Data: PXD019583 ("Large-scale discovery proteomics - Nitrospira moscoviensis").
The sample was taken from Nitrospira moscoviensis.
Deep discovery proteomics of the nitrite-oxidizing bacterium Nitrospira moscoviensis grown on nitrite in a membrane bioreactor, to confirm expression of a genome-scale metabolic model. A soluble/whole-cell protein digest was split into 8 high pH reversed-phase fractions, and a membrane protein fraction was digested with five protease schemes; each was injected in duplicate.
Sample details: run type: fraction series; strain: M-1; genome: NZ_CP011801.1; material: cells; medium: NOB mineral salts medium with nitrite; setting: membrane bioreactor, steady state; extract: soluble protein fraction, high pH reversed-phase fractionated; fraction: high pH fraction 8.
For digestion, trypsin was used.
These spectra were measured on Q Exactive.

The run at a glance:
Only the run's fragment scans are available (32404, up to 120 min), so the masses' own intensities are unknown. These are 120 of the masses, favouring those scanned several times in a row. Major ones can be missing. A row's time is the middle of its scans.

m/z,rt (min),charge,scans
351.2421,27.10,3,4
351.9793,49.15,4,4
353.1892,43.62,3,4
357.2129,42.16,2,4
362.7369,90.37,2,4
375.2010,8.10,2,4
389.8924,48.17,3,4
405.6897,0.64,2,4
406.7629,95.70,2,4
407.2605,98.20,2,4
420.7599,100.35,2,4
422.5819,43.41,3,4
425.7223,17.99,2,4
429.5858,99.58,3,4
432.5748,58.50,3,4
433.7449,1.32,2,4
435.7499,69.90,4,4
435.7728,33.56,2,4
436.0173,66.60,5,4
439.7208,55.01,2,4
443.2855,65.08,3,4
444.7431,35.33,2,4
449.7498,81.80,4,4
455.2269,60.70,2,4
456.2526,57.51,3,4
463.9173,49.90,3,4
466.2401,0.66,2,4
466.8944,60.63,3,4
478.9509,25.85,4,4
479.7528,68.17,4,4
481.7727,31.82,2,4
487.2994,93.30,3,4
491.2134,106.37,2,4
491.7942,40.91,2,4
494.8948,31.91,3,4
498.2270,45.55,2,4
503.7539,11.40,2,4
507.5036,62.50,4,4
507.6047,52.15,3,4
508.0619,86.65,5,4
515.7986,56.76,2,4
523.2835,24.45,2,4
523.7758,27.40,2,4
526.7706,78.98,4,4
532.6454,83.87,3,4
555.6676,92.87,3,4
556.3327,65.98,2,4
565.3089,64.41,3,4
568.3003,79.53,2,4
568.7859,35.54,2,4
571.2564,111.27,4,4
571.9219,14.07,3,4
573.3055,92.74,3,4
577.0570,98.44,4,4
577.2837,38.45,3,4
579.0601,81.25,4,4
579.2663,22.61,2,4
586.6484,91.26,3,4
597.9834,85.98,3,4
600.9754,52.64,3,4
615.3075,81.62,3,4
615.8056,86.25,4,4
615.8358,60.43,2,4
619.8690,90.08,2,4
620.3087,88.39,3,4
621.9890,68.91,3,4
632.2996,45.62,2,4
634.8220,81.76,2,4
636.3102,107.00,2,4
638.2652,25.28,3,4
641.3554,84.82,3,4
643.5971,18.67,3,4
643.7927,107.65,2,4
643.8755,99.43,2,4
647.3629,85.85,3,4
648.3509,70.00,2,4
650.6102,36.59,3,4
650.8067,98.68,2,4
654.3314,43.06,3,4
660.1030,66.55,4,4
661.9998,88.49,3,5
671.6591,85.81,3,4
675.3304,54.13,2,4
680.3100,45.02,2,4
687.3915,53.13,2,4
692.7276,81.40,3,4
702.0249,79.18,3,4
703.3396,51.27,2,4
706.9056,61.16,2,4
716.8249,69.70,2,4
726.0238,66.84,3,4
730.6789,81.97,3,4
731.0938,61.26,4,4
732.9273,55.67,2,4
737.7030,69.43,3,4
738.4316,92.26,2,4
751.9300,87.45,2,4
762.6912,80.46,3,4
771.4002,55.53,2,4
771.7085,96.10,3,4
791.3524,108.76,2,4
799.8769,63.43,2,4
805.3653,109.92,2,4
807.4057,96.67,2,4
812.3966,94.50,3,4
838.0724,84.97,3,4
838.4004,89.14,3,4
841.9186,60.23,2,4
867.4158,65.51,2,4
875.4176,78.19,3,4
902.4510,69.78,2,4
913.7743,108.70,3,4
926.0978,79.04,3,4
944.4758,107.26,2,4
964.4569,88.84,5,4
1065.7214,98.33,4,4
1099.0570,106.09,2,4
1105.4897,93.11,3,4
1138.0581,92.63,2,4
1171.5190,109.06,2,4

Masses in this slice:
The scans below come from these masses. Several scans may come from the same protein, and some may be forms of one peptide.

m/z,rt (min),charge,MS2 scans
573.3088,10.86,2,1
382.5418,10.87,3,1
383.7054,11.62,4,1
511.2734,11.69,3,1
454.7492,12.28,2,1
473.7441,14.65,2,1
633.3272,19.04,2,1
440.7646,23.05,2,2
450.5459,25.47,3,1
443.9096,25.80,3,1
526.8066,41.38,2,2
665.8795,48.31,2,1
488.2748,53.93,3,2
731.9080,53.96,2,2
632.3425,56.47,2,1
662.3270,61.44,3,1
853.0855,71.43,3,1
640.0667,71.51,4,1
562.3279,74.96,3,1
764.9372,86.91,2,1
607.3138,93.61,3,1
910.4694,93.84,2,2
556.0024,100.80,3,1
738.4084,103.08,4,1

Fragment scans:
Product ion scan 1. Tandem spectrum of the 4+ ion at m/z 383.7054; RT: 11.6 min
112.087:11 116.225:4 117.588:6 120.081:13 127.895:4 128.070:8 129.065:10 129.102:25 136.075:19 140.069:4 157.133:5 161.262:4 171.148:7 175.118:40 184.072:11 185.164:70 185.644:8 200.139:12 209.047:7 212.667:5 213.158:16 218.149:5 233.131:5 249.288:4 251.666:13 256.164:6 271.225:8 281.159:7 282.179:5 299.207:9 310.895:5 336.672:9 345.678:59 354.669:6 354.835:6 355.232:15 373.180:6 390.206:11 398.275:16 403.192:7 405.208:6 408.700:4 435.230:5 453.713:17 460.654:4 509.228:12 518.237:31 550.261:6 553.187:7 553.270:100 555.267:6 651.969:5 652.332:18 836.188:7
Proposed sequence: AKVVVETDERTER
Reliability: 99%
Lower-ranked matches: -
From: DNA gyrase subunit A (gyrA, A0A0K2G694)
Fragment annotation:
* 112.087 = Imm-R-NH3
* 175.118 = y1
* 200.139 = b2
* 281.159 = y4^2
* 282.179 = b3-NH3
* 299.207 = b3
* 336.672 = y5-H2O^2
* 345.678 = y5^2
* 398.275 = b4
* 403.192 = y6^2
* 405.208 = y3
* 453.713 = y7^2
* 509.228 = y8-H2O^2
* 518.237 = y8^2

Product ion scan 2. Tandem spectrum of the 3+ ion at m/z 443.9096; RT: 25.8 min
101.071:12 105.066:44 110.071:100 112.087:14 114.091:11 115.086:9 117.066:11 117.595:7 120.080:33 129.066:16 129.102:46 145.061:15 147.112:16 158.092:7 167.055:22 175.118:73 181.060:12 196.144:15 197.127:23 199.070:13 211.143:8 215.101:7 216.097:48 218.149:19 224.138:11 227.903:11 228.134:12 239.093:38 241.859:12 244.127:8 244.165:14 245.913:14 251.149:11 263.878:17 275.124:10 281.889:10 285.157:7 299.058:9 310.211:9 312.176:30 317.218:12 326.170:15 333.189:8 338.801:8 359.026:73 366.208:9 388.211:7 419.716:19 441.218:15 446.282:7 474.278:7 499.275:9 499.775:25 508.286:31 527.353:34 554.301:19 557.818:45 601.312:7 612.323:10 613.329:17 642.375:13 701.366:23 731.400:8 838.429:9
Proposed sequence: QILHHFIEHR
Reliability: 99%
Lower-ranked matches: -
From: DNA gyrase subunit A (gyrA, A0A0K2G694)
Fragment annotation:
* 101.071 = a1
* 110.071 = Imm-H
* 112.087 = Imm-R-NH3
* 120.080 = Imm-F
* 158.092 = y1-NH3
* 175.118 = y1
* 224.138 = b2-H2O
* 312.176 = y2
* 419.716 = y6^2
* 441.218 = y3
* 474.278 = b4-H2O
* 554.301 = y4
* 612.323 = b5-NH3
* 701.366 = y5
* 838.429 = y6

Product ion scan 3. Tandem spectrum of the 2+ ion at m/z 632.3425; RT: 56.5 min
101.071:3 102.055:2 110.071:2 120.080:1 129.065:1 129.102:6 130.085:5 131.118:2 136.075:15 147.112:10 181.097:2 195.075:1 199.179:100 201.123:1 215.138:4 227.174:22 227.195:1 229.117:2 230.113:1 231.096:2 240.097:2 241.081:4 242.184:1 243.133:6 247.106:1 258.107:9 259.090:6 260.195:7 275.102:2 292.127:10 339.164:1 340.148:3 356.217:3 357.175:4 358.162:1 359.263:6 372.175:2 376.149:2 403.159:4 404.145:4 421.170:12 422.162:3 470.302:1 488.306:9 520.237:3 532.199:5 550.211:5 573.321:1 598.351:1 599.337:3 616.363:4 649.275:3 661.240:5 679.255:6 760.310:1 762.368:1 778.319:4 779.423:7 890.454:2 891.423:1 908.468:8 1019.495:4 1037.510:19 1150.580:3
Proposed sequence: LIEEYQEVLK
Reliability: 99%
Lower-ranked matches: -
From: DNA gyrase subunit A (gyrA, A0A0K2G694)
Fragment annotation:
* 101.071 = Imm-Q
* 102.055 = Imm-E
* 129.102 = y1-H2O
* 130.085 = y1-NH3
* 136.075 = Imm-Y
* 147.112 = y1
* 199.179 = a2
* 201.123 = internal EV-CO
* 215.138 = internal IE-CO
* 227.174 = b2
* 229.117 = internal EV
* 230.113 = internal QE-CO
* 231.096 = internal EE-CO
* 240.097 = internal QE-H2O
* 241.081 = internal EE-H2O
* 242.184 = y2-H2O
* 243.133 = internal IE
* 258.107 = internal QE
* 259.090 = internal EE
* 260.195 = y2
* 292.127 = internal YQ
* 339.164 = internal QEV-H2O
* 356.217 = b3
* 357.175 = internal QEV
* 359.263 = y3
* 372.175 = internal IEE
* 403.159 = internal EYQ-H2O
* 421.170 = internal EYQ
* 488.306 = y4
* 520.237 = internal YQEV
* 550.211 = internal EEYQ
* 598.351 = y5-H2O
* 599.337 = y5-NH3
* 616.363 = y5
* 779.423 = y6
* 890.454 = y7-H2O
* 908.468 = y7
* 1019.495 = y8-H2O
* 1037.510 = y8

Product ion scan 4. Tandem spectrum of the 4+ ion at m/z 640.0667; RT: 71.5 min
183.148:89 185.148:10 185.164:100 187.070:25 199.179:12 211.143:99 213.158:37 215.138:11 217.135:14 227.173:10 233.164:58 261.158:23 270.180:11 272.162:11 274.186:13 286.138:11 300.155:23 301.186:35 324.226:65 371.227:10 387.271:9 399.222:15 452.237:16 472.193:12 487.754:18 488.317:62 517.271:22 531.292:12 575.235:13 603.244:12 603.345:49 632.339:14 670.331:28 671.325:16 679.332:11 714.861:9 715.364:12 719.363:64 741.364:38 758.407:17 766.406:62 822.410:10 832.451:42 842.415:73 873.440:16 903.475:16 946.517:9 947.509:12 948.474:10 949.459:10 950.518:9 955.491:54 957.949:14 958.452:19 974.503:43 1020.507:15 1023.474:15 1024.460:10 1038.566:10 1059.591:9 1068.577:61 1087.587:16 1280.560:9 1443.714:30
Proposed sequence: IVGEIMGNYHPHGDSAIYDTLVR
Reliability: 99%
Lower-ranked matches: -
From: DNA gyrase subunit A (gyrA, A0A0K2G694)
Fragment annotation:
* 185.164 = a2
* 213.158 = b2
* 270.180 = b3
* 272.162 = internal SAI
* 274.186 = y2
* 286.138 = internal VGE
* 300.155 = internal GEI
* 371.227 = a4
* 387.271 = y3
* 399.222 = b4
* 472.193 = internal GNYH
* 488.317 = y4
* 603.345 = y5
* 766.406 = y6
* 950.518 = y8
* 957.949 = y17^2
* 958.452 = y17^2 13C
* 1023.474 = y18^2
* 1443.714 = y13

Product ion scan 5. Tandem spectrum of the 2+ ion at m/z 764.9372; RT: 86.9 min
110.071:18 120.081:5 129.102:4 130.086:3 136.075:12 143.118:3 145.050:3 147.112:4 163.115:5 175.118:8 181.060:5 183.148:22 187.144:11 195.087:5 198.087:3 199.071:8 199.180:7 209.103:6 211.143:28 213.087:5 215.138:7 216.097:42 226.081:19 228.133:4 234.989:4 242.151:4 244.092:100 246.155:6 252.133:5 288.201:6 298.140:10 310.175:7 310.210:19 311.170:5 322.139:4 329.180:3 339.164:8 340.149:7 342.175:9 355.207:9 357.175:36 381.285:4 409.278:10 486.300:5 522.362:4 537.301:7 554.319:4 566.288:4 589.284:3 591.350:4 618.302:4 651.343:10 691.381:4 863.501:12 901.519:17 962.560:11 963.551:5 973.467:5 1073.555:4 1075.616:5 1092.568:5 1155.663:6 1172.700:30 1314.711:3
Proposed sequence: NEIPLVVLNNLYK
Reliability: 99%
Lower-ranked matches: -
From: DNA gyrase subunit A (gyrA, A0A0K2G694)
Fragment annotation:
* 129.102 = y1-H2O
* 130.086 = y1-NH3
* 136.075 = Imm-Y
* 147.112 = y1
* 183.148 = internal IP-CO
* 211.143 = internal IP
* 216.097 = a2
* 226.081 = b2-H2O
* 228.133 = internal LN
* 244.092 = b2
* 310.175 = y2
* 310.210 = internal PLV
* 329.180 = a3
* 339.164 = b3-H2O
* 340.149 = b3-NH3
* 342.175 = internal LNN
* 357.175 = b3
* 409.278 = internal PLVV
* 522.362 = internal PLVVL
* 537.301 = y4
* 651.343 = y5
* 863.501 = y7
* 962.560 = y8
* 1155.663 = y10-NH3
* 1172.700 = y10

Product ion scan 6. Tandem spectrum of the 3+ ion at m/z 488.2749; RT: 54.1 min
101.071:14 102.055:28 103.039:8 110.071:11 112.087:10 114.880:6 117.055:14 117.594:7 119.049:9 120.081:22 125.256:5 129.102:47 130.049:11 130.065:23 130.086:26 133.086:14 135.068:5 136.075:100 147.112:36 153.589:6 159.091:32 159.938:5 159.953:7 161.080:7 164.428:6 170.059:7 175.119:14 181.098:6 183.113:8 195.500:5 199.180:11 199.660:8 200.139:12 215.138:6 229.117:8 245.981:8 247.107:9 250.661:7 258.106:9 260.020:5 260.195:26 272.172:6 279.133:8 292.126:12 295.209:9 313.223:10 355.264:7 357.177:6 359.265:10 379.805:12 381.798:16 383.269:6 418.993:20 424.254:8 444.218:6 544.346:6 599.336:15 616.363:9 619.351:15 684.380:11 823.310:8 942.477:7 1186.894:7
Against scan 3, this peptide measures about 199.13 Da heavier. Recurring here: scan 3's y1, y2, y3 and y5.
Proposed sequence: AKLIEEYQEVLK
Reliability: 99%
Lower-ranked matches: -
From: DNA gyrase subunit A (gyrA, A0A0K2G694)
Fragment annotation:
* 101.071 = Imm-Q
* 102.055 = Imm-E
* 129.102 = y1-H2O
* 130.086 = y1-NH3
* 136.075 = Imm-Y
* 147.112 = y1
* 183.113 = b2-NH3
* 200.139 = b2
* 260.195 = y2
* 295.209 = b3-H2O
* 313.223 = b3
* 357.177 = internal QEV
* 359.265 = y3
* 599.336 = y5-NH3
* 616.363 = y5
* 684.380 = b6

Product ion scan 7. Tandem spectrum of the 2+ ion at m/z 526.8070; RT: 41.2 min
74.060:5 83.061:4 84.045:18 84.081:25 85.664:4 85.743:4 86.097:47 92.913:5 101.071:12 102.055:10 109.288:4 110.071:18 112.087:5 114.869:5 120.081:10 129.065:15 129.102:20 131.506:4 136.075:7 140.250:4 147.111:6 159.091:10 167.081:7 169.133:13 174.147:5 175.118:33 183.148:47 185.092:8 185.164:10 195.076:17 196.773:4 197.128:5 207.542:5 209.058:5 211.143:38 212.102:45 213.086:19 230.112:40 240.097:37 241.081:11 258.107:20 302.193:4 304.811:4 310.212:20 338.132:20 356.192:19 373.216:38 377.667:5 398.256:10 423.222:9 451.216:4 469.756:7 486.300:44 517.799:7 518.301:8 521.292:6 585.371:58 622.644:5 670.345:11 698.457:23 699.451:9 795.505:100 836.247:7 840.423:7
Proposed sequence: QEPLVLPTR
Reliability: 99%
Lower-ranked matches: -
From: DNA gyrase subunit A (gyrA, A0A0K2G694)
Fragment annotation:
* 74.060 = Imm-T
* 84.045 = Imm-E-H2O
* 86.097 = Imm-L/I
* 101.071 = a1
* 102.055 = Imm-E
* 112.087 = Imm-R-NH3
* 175.118 = y1
* 183.148 = internal PL-CO
* 211.143 = internal PL
* 230.112 = a2
* 240.097 = b2-H2O
* 241.081 = b2-NH3
* 258.107 = b2
* 310.212 = internal PLV
* 338.132 = b3-NH3
* 356.192 = y3-NH3
* 373.216 = y3
* 398.256 = y7^2
* 451.216 = b4-NH3
* 486.300 = y4
* 517.799 = precursor-H2O^2
* 518.301 = precursor-H2O^2 13C
* 585.371 = y5
* 698.457 = y6
* 795.505 = y7

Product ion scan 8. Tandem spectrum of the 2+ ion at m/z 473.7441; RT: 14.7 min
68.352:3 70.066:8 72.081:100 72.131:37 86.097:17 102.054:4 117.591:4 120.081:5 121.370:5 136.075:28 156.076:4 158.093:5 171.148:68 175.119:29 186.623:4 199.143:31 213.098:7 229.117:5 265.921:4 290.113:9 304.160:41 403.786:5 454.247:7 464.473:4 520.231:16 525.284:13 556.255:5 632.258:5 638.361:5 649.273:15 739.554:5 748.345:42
Proposed sequence: VVVETDER
Reliability: 99%
Lower-ranked matches: -
From: DNA gyrase subunit A (gyrA, A0A0K2G694)
Fragment annotation:
* 72.081 = Imm-V
* 102.054 = Imm-E
* 158.093 = y1-NH3
* 171.148 = a2
* 175.119 = y1
* 199.143 = b2
* 229.117 = internal VE
* 304.160 = y2
* 520.231 = y4
* 632.258 = y5-NH3
* 649.273 = y5
* 748.345 = y6

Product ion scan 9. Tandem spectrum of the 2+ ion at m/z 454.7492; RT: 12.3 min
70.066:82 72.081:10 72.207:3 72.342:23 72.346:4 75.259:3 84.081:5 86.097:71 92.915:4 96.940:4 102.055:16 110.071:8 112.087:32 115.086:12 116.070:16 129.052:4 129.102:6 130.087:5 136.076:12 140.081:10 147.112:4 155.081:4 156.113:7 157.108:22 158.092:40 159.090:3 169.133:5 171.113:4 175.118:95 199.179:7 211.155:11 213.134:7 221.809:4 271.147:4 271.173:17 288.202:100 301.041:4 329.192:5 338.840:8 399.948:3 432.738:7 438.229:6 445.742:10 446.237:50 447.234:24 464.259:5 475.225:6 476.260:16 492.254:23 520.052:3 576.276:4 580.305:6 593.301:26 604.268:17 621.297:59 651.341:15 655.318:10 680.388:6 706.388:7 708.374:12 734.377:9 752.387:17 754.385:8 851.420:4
Proposed sequence: RTAYELR
Reliability: 99%
Lower-ranked matches: -
From: DNA gyrase subunit A (gyrA, A0A0K2G694)
Fragment annotation:
* 86.097 = Imm-L/I
* 102.055 = Imm-E
* 112.087 = Imm-R-NH3
* 136.076 = Imm-Y
* 157.108 = y1-H2O
* 158.092 = y1-NH3
* 175.118 = y1
* 271.173 = y2-NH3
* 288.202 = y2
* 329.192 = b3
* 445.742 = precursor-H2O^2
* 446.237 = precursor-NH3^2
* 464.259 = a4
* 475.225 = b4-NH3
* 492.254 = b4
* 580.305 = y4
* 593.301 = a5
* 604.268 = b5-NH3
* 621.297 = b5
* 651.341 = y5
* 706.388 = a6
* 734.377 = b6
* 752.387 = y6

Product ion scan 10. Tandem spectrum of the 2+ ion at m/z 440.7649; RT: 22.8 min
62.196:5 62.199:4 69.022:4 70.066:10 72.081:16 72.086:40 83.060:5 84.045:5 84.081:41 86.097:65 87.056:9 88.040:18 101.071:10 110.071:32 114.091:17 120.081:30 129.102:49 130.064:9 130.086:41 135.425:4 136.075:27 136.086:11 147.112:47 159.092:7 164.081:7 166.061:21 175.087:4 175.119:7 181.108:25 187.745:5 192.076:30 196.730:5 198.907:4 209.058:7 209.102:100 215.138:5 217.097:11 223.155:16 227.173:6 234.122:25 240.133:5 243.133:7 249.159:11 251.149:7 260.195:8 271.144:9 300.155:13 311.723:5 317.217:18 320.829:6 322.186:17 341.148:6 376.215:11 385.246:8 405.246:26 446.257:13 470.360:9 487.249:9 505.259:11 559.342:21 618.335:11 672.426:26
Proposed sequence: AHILEGLK
Reliability: 99%
Lower-ranked matches: -
From: DNA gyrase subunit A (gyrA, A0A0K2G694)
Fragment annotation:
* 84.045 = Imm-E-H2O
* 84.081 = Imm-K-NH3
* 86.097 = Imm-L/I
* 110.071 = Imm-H
* 129.102 = y1-H2O
* 130.086 = y1-NH3
* 147.112 = y1
* 181.108 = a2
* 209.102 = b2
* 215.138 = internal LE-CO
* 223.155 = internal HI-CO
* 227.173 = internal IL
* 243.133 = internal LE
* 251.149 = internal HI
* 260.195 = y2
* 300.155 = internal LEG
* 317.217 = y3
* 322.186 = b3
* 405.246 = y7^2
* 446.257 = y4
* 559.342 = y5
* 672.426 = y6

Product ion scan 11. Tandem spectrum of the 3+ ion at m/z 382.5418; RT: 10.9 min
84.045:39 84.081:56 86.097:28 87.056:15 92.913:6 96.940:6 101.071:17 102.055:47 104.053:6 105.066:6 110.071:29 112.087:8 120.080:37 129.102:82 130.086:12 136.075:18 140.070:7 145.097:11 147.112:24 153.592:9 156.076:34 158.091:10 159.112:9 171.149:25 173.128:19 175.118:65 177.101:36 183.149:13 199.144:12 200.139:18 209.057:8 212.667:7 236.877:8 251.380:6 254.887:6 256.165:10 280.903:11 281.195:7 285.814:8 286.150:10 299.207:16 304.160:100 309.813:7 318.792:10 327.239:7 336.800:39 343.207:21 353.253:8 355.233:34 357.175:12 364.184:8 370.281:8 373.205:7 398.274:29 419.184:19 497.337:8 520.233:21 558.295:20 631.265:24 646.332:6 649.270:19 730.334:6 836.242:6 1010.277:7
Compared with scan 8, this peptide measures about 199.13 Da heavier. Shared peaks include scan 8's y1, y2, y4 and y5. Moved by the same mass: scan 8's b2 to 398.274 (b4 here).
Proposed sequence: AKVVVETDER
Reliability: 99%
Lower-ranked matches: -
From: DNA gyrase subunit A (gyrA, A0A0K2G694)
Fragment annotation:
* 84.045 = Imm-E-H2O
* 84.081 = Imm-K-NH3
* 102.055 = Imm-E
* 112.087 = Imm-R-NH3
* 158.091 = y1-NH3
* 175.118 = y1
* 200.139 = b2
* 281.195 = b3-H2O
* 286.150 = y2-H2O
* 299.207 = b3
* 304.160 = y2
* 327.239 = internal KVV
* 370.281 = a4
* 398.274 = b4
* 419.184 = y3
* 497.337 = b5
* 520.233 = y4
* 631.265 = y5-H2O
* 649.270 = y5
* 730.334 = y6-H2O

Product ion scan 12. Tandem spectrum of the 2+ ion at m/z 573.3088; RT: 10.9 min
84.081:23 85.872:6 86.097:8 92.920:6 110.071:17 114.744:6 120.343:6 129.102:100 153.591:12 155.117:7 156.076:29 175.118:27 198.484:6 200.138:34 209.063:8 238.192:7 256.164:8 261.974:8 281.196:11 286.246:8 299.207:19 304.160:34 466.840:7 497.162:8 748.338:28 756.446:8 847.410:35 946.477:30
Same neutral mass as scan 11, in a different charge state and at about the same time. The peaks in common include scan 11's b2, b3, y1 and y2.
Proposed sequence: AKVVVETDER
Reliability: 99%
Lower-ranked matches: -
From: DNA gyrase subunit A (gyrA, A0A0K2G694)
Fragment annotation:
* 84.081 = Imm-K-NH3
* 175.118 = y1
* 200.138 = b2
* 281.196 = b3-H2O
* 299.207 = b3
* 304.160 = y2
* 748.338 = y6
* 847.410 = y7
* 946.477 = y8

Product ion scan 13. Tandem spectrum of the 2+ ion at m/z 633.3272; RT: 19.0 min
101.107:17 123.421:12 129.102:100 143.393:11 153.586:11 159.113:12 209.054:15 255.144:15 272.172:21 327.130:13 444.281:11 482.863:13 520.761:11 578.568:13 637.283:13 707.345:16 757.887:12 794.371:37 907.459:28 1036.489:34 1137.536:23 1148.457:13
Proposed sequence: KTELSAYSNPR
Reliability: 99%
Lower-ranked matches: -
From: DNA gyrase subunit A (gyrA, A0A0K2G694)
Fragment annotation:
* 101.107 = a1
* 255.144 = y2-NH3
* 272.172 = y2
* 707.345 = y6
* 794.371 = y7
* 907.459 = y8
* 1036.489 = y9
* 1137.536 = y10

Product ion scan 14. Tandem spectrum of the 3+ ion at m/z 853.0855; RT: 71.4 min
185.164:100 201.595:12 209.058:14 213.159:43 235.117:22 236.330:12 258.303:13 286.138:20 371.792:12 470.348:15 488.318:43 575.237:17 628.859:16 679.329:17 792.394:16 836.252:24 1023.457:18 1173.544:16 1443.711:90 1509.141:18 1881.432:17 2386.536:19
Same neutral mass as scan 4, in a different charge state and at about the same time. Shared peaks include that scan's b2, y4 and y13.
Proposed sequence: IVGEIMGNYHPHGDSAIYDTLVR
Reliability: 60%
Lower-ranked matches: -
From: DNA gyrase subunit A (gyrA, A0A0K2G694), if the peptide is right
Fragment annotation:
* 185.164 = a2
* 213.159 = b2
* 235.117 = internal HP
* 286.138 = internal VGE
* 488.318 = y4
* 1443.711 = y13

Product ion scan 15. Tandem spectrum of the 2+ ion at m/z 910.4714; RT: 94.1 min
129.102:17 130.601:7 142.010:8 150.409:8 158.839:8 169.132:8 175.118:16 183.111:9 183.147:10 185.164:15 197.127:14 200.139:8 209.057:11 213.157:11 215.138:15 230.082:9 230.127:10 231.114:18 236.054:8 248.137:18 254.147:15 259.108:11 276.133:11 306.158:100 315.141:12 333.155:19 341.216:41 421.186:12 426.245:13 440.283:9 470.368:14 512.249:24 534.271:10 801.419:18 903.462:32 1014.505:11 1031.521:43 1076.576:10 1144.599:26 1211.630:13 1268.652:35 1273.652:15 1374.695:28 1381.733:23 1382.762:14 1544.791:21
Proposed sequence: QFGLTEIQANAILDMR
Reliability: 99%
Lower-ranked matches: -
From: DNA gyrase subunit A (gyrA, A0A0K2G694)
Fragment annotation:
* 175.118 = y1
* 197.127 = internal LT-H2O
* 215.138 = internal LT
* 248.137 = a2
* 259.108 = b2-NH3
* 276.133 = b2
* 306.158 = y2
* 315.141 = b3-H2O
* 333.155 = b3
* 421.186 = y3
* 534.271 = y4
* 903.462 = y8
* 1014.505 = y9-NH3
* 1031.521 = y9
* 1144.599 = y10
* 1268.652 = b12-H2O
* 1273.652 = y11
* 1374.695 = y12
* 1381.733 = b13-H2O
* 1544.791 = y14

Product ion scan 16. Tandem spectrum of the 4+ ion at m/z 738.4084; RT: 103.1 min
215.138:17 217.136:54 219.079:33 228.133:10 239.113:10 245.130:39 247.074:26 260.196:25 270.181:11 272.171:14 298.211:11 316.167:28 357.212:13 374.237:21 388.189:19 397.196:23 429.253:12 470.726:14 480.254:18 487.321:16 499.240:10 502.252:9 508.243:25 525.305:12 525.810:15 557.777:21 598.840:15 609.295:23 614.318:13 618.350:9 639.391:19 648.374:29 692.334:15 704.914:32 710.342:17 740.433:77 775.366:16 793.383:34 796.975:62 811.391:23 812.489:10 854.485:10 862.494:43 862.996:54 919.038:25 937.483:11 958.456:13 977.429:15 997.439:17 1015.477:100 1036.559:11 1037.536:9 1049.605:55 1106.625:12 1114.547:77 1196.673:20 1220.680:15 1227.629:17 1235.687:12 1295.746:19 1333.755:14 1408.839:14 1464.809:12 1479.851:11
Proposed sequence: HTQLETTFGVIMLALVNNRPEVLNLK
Reliability: 99%
Lower-ranked matches: -
From: DNA gyrase subunit A (gyrA, A0A0K2G694)
Fragment annotation:
* 217.136 = internal IM-CO
* 228.133 = internal LN
* 239.113 = b2
* 245.130 = internal IM
* 260.196 = y2
* 270.181 = internal GVI
* 298.211 = internal LAL
* 316.167 = internal MLA
* 357.212 = y3-NH3
* 374.237 = y3
* 397.196 = b7-H2O^2
* 429.253 = internal IMLA
* 470.726 = b8-H2O^2
* 480.254 = b4
* 487.321 = y4
* 499.240 = b9-H2O^2
* 508.243 = b9^2
* 557.777 = b10^2
* 598.840 = y10^2
* 609.295 = b5
* 614.318 = b11^2
* 648.374 = y11^2
* 692.334 = b6-H2O
* 704.914 = y12^2
* 710.342 = b6
* 740.433 = y13^2
* 793.383 = b7-H2O
* 796.975 = y14^2
* 811.391 = b7
* 812.489 = y7
* 862.494 = y15^2
* 862.996 = y15^2 13C
* 919.038 = y16^2
* 958.456 = b8
* 1015.477 = b9
* 1114.547 = b10
* 1196.673 = y10
* 1227.629 = b11
* 1295.746 = y11
* 1479.851 = y13
Likely co-fragmented peptide: DMLDAAGVGFWPVVDHLTLR, 3+, precursor 738.04. Ions: b2 247.074, y5 639.391, b10 977.429, y9 1049.605, y10 1235.687

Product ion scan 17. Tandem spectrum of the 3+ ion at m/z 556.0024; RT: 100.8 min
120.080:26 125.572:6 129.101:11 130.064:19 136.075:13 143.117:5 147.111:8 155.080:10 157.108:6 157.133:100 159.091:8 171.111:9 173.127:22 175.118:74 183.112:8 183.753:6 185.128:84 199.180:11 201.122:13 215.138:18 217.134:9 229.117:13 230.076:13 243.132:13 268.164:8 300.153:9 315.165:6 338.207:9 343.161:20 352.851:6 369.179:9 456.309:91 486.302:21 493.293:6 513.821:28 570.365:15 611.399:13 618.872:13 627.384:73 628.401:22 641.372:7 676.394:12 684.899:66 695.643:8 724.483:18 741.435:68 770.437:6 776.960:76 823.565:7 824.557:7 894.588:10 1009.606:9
Proposed sequence: IALDNLDAVIALIRR
Reliability: 99%
Lower-ranked matches: -
From: DNA gyrase subunit A (gyrA, A0A0K2G694)
Fragment annotation:
* 143.117 = internal AV-CO
* 157.108 = y1-H2O
* 157.133 = a2
* 171.111 = internal AV
* 175.118 = y1
* 185.128 = b2
* 201.122 = internal LD-CO
* 229.117 = internal LD
* 230.076 = internal DN
* 300.153 = internal ALD
* 343.161 = internal LDN
* 456.309 = y8^2
* 513.821 = y9^2
* 570.365 = y10^2
* 611.399 = y5-NH3
* 618.872 = y11-NH3^2
* 627.384 = y11^2
* 684.899 = y12^2
* 724.483 = y6-NH3
* 741.435 = y13^2
* 776.960 = y14^2
* 894.588 = y8-NH3
* 1009.606 = y9-NH3

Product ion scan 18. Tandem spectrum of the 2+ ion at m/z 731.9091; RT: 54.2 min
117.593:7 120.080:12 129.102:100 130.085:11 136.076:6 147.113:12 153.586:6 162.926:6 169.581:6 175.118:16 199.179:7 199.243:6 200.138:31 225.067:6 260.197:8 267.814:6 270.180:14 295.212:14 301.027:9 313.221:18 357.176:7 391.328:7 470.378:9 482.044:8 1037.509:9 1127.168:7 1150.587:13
Same neutral mass as scan 6, in a different charge state and at about the same time. The peaks in common include that scan's b2, b3, y1 and y2.
Proposed sequence: AKLIEEYQEVLK
Reliability: 90%
Lower-ranked matches: -
From: DNA gyrase subunit A (gyrA, A0A0K2G694)
Fragment annotation:
* 129.102 = y1-H2O
* 130.085 = y1-NH3
* 136.076 = Imm-Y
* 147.113 = y1
* 200.138 = b2
* 260.197 = y2
* 295.212 = b3-H2O
* 313.221 = b3
* 357.176 = internal QEV
* 1037.509 = y8
* 1150.587 = y9

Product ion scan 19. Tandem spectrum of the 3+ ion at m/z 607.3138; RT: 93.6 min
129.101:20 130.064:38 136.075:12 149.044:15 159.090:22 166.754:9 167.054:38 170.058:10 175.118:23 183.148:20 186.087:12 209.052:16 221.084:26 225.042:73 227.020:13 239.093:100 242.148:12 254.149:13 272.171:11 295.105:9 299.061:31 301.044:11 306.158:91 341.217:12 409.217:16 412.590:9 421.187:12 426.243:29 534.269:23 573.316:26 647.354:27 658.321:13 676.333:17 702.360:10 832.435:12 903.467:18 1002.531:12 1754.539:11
The same neutral mass as scan 15, in a different charge state and at about the same time. The peaks in common include scan 15's y1, y2, y3, y4 and y8.
Proposed sequence: QFGLTEIQANAILDMR
Reliability: 99%
Lower-ranked matches: -
From: DNA gyrase subunit A (gyrA, A0A0K2G694)
Fragment annotation:
* 175.118 = y1
* 306.158 = y2
* 421.187 = y3
* 534.269 = y4
* 647.354 = y5
* 658.321 = b6-H2O
* 676.333 = b6
* 832.435 = y7
* 903.467 = y8
Likely co-fragmented peptide: VIQVIGPVVDVEFPPGR, 3+, precursor 607.68. Ions: b3 341.217, y4 426.243, y5 573.316, y6 702.360

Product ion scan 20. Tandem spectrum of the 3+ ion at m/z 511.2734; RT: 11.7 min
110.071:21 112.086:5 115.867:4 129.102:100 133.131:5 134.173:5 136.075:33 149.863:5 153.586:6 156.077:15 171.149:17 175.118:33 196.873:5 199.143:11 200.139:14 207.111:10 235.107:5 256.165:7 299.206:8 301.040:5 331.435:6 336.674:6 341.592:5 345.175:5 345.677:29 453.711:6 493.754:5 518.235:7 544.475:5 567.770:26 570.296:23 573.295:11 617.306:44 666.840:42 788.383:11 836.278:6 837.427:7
The same neutral mass as scan 1, at another charge and at about the same time. Recurring here: scan 1's b2, b3, y1, y5^2, y7^2 and y8^2.
Proposed sequence: AKVVVETDERTER
Reliability: 99%
Lower-ranked matches: -
From: DNA gyrase subunit A (gyrA, A0A0K2G694)
Fragment annotation:
* 112.086 = Imm-R-NH3
* 175.118 = y1
* 200.139 = b2
* 299.206 = b3
* 336.674 = y5-H2O^2
* 345.677 = y5^2
* 453.711 = y7^2
* 518.235 = y8^2
* 567.770 = y9^2
* 617.306 = y10^2
* 666.840 = y11^2

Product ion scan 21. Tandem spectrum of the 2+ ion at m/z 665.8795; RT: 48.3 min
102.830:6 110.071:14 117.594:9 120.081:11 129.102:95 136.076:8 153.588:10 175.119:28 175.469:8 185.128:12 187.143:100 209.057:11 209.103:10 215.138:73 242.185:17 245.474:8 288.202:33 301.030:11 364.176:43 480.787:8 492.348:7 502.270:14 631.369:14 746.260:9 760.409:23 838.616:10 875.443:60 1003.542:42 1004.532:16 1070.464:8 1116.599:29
Proposed sequence: TIIKDELTEIR
Reliability: 99%
Lower-ranked matches: -
From: DNA gyrase subunit A (gyrA, A0A0K2G694)
Fragment annotation:
* 175.119 = y1
* 187.143 = a2
* 215.138 = b2
* 242.185 = internal IK
* 288.202 = y2
* 502.270 = y8^2
* 631.369 = y5
* 760.409 = y6
* 875.443 = y7
* 1003.542 = y8
* 1116.599 = y9

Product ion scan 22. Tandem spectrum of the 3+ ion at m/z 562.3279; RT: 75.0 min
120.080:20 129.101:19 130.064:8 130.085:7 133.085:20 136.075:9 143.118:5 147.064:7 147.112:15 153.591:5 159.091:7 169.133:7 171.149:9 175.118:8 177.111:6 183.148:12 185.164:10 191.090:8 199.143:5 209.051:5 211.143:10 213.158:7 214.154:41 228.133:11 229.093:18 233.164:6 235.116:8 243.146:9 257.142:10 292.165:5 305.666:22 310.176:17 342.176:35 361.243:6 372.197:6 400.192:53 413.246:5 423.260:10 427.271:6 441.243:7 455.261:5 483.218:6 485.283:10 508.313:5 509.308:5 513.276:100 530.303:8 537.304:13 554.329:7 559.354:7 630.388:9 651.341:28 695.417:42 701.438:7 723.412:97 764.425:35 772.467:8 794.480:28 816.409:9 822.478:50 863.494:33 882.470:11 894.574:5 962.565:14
Compared with scan 5, the neutral mass is about 156.10 Da heavier. Recurring here: that scan's y1, y2, y4, y5, y7 and y8. Moved by the same mass: that scan's b2 to 400.192 (b3 here), b3 to 513.276 (b4 here).
Proposed sequence: RNEIPLVVLNNLYK
Reliability: 99%
Lower-ranked matches: -
From: DNA gyrase subunit A (gyrA, A0A0K2G694)
Fragment annotation:
* 129.101 = y1-H2O
* 130.085 = y1-NH3
* 136.075 = Imm-Y
* 147.112 = y1
* 171.149 = internal VV-CO
* 183.148 = internal IP-CO
* 185.164 = internal LV-CO
* 199.143 = internal VV
* 211.143 = internal IP
* 213.158 = internal LV
* 228.133 = internal LN
* 229.093 = internal NN
* 257.142 = b4^2
* 292.165 = y2-H2O
* 305.666 = b5^2
* 310.176 = y2
* 342.176 = internal LNN
* 372.197 = a3
* 400.192 = b3
* 423.260 = y3
* 441.243 = internal VLNN
* 455.261 = internal LNNL
* 485.283 = a4
* 509.308 = b9-NH3^2
* 513.276 = b4
* 537.304 = y4
* 651.341 = y5
* 695.417 = a6
* 723.412 = b6
* 764.425 = y6
* 794.480 = a7
* 822.478 = b7
* 863.494 = y7
* 962.565 = y8
Likely co-fragmented peptide: TKAESDLAVAAASILAR, 3+, precursor 562.98. Ions: y1 175.118, y5 559.354, y6 630.388, y8 772.467, b8 816.409

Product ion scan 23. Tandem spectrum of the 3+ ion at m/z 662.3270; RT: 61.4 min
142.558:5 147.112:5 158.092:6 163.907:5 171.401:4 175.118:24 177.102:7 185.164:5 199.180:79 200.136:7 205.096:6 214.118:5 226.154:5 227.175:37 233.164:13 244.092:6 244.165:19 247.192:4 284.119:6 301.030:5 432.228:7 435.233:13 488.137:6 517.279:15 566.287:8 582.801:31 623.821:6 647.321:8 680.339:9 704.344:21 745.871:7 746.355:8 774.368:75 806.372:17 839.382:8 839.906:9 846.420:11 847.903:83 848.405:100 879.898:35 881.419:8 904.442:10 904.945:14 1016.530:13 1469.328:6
Proposed sequence: ILFGM(+15.99)NEMGLASNRPYR
Reliability: 99%
Lower-ranked matches: -
From: DNA gyrase subunit A (gyrA, A0A0K2G694)
Fragment annotation:
* 158.092 = y1-NH3
* 175.118 = y1
* 177.102 = internal FG-CO
* 199.180 = a2
* 205.096 = internal FG
* 227.175 = b2
* 244.092 = internal NE
* 432.228 = y7^2
* 435.233 = y3
* 517.279 = y9^2
* 582.801 = y10^2
* 647.321 = y11^2
* 704.344 = y12^2
* 774.368 = y14-CH4SO^2
* 806.372 = y14^2
* 846.420 = y7-NH3
* 847.903 = y15-CH4SO^2
* 848.405 = y15-CH4SO^2 13C
* 879.898 = y15^2
* 1016.530 = y9-NH3

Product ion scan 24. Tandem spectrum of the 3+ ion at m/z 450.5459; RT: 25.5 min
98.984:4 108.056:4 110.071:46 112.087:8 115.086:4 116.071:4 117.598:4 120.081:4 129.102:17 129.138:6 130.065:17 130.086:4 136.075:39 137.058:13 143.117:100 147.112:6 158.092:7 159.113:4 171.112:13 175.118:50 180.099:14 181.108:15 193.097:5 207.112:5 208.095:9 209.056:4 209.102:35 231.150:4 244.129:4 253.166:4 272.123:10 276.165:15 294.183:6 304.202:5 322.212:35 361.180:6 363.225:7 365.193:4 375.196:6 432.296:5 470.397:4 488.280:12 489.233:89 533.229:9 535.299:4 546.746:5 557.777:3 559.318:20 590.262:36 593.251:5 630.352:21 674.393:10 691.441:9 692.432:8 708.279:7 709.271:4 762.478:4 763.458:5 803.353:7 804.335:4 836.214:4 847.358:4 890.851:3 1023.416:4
Proposed sequence: GISDLRDESSDR
Reliability: 99%
Lower-ranked matches: -
From: DNA gyrase subunit A (gyrA, A0A0K2G694)
Fragment annotation:
* 112.087 = Imm-R-NH3
* 143.117 = a2
* 158.092 = y1-NH3
* 171.112 = b2
* 175.118 = y1
* 489.233 = y8^2
* 546.746 = y9^2
* 590.262 = y10^2
* 593.251 = y5
* 708.279 = y6
* 847.358 = y7-NH3
Likely co-fragmented peptide: AHVGIGYDGDADR, 3+, precursor 449.21. Ions: b2 209.102, y3 361.180, b4 365.193, y5 533.229, b6 535.299

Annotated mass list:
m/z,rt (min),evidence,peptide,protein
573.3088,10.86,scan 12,AKVVVETDER,gyrA
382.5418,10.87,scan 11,AKVVVETDER,gyrA
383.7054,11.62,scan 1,AKVVVETDERTER,gyrA
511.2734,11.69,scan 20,AKVVVETDERTER,gyrA
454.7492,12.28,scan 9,RTAYELR,gyrA
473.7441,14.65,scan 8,VVVETDER,gyrA
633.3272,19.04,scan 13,KTELSAYSNPR,gyrA
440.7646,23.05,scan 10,AHILEGLK,gyrA
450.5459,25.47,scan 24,GISDLRDESSDR,gyrA
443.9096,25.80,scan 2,QILHHFIEHR,gyrA
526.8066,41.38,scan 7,QEPLVLPTR,gyrA
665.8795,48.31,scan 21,TIIKDELTEIR,gyrA
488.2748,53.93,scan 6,AKLIEEYQEVLK,gyrA
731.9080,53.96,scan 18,AKLIEEYQEVLK,gyrA
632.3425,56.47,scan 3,LIEEYQEVLK,gyrA
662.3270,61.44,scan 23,ILFGM(+15.99)NEMGLASNRPYR,gyrA
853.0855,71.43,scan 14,IVGEIMGNYHPHGDSAIYDTLVR (uncertain),"gyrA, if the peptide is right"
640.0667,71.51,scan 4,IVGEIMGNYHPHGDSAIYDTLVR,gyrA
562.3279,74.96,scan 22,RNEIPLVVLNNLYK,gyrA
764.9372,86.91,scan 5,NEIPLVVLNNLYK,gyrA
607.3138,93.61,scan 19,QFGLTEIQANAILDMR,gyrA
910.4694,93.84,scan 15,QFGLTEIQANAILDMR,gyrA
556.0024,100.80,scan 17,IALDNLDAVIALIRR,gyrA
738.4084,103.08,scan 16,HTQLETTFGVIMLALVNNRPEVLNLK,gyrA

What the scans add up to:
- Scans 1, 2, 3, 4, 5, 6, 7, 8, 9, 10, 11, 12, 13, 15, 16, 17, 18, 19, 20, 21, 22, 23 and 24: 19 peptides of DNA gyrase subunit A (gyrA, A0A0K2G694). These scans cover residues 47-63, 68-90, 153-161, 243-255, 287-298, 309-358, 365-371, 377-399, 413-428, 438-449, 466-476 and 623-633 of its 824 residues. Scan 14 may belong here too.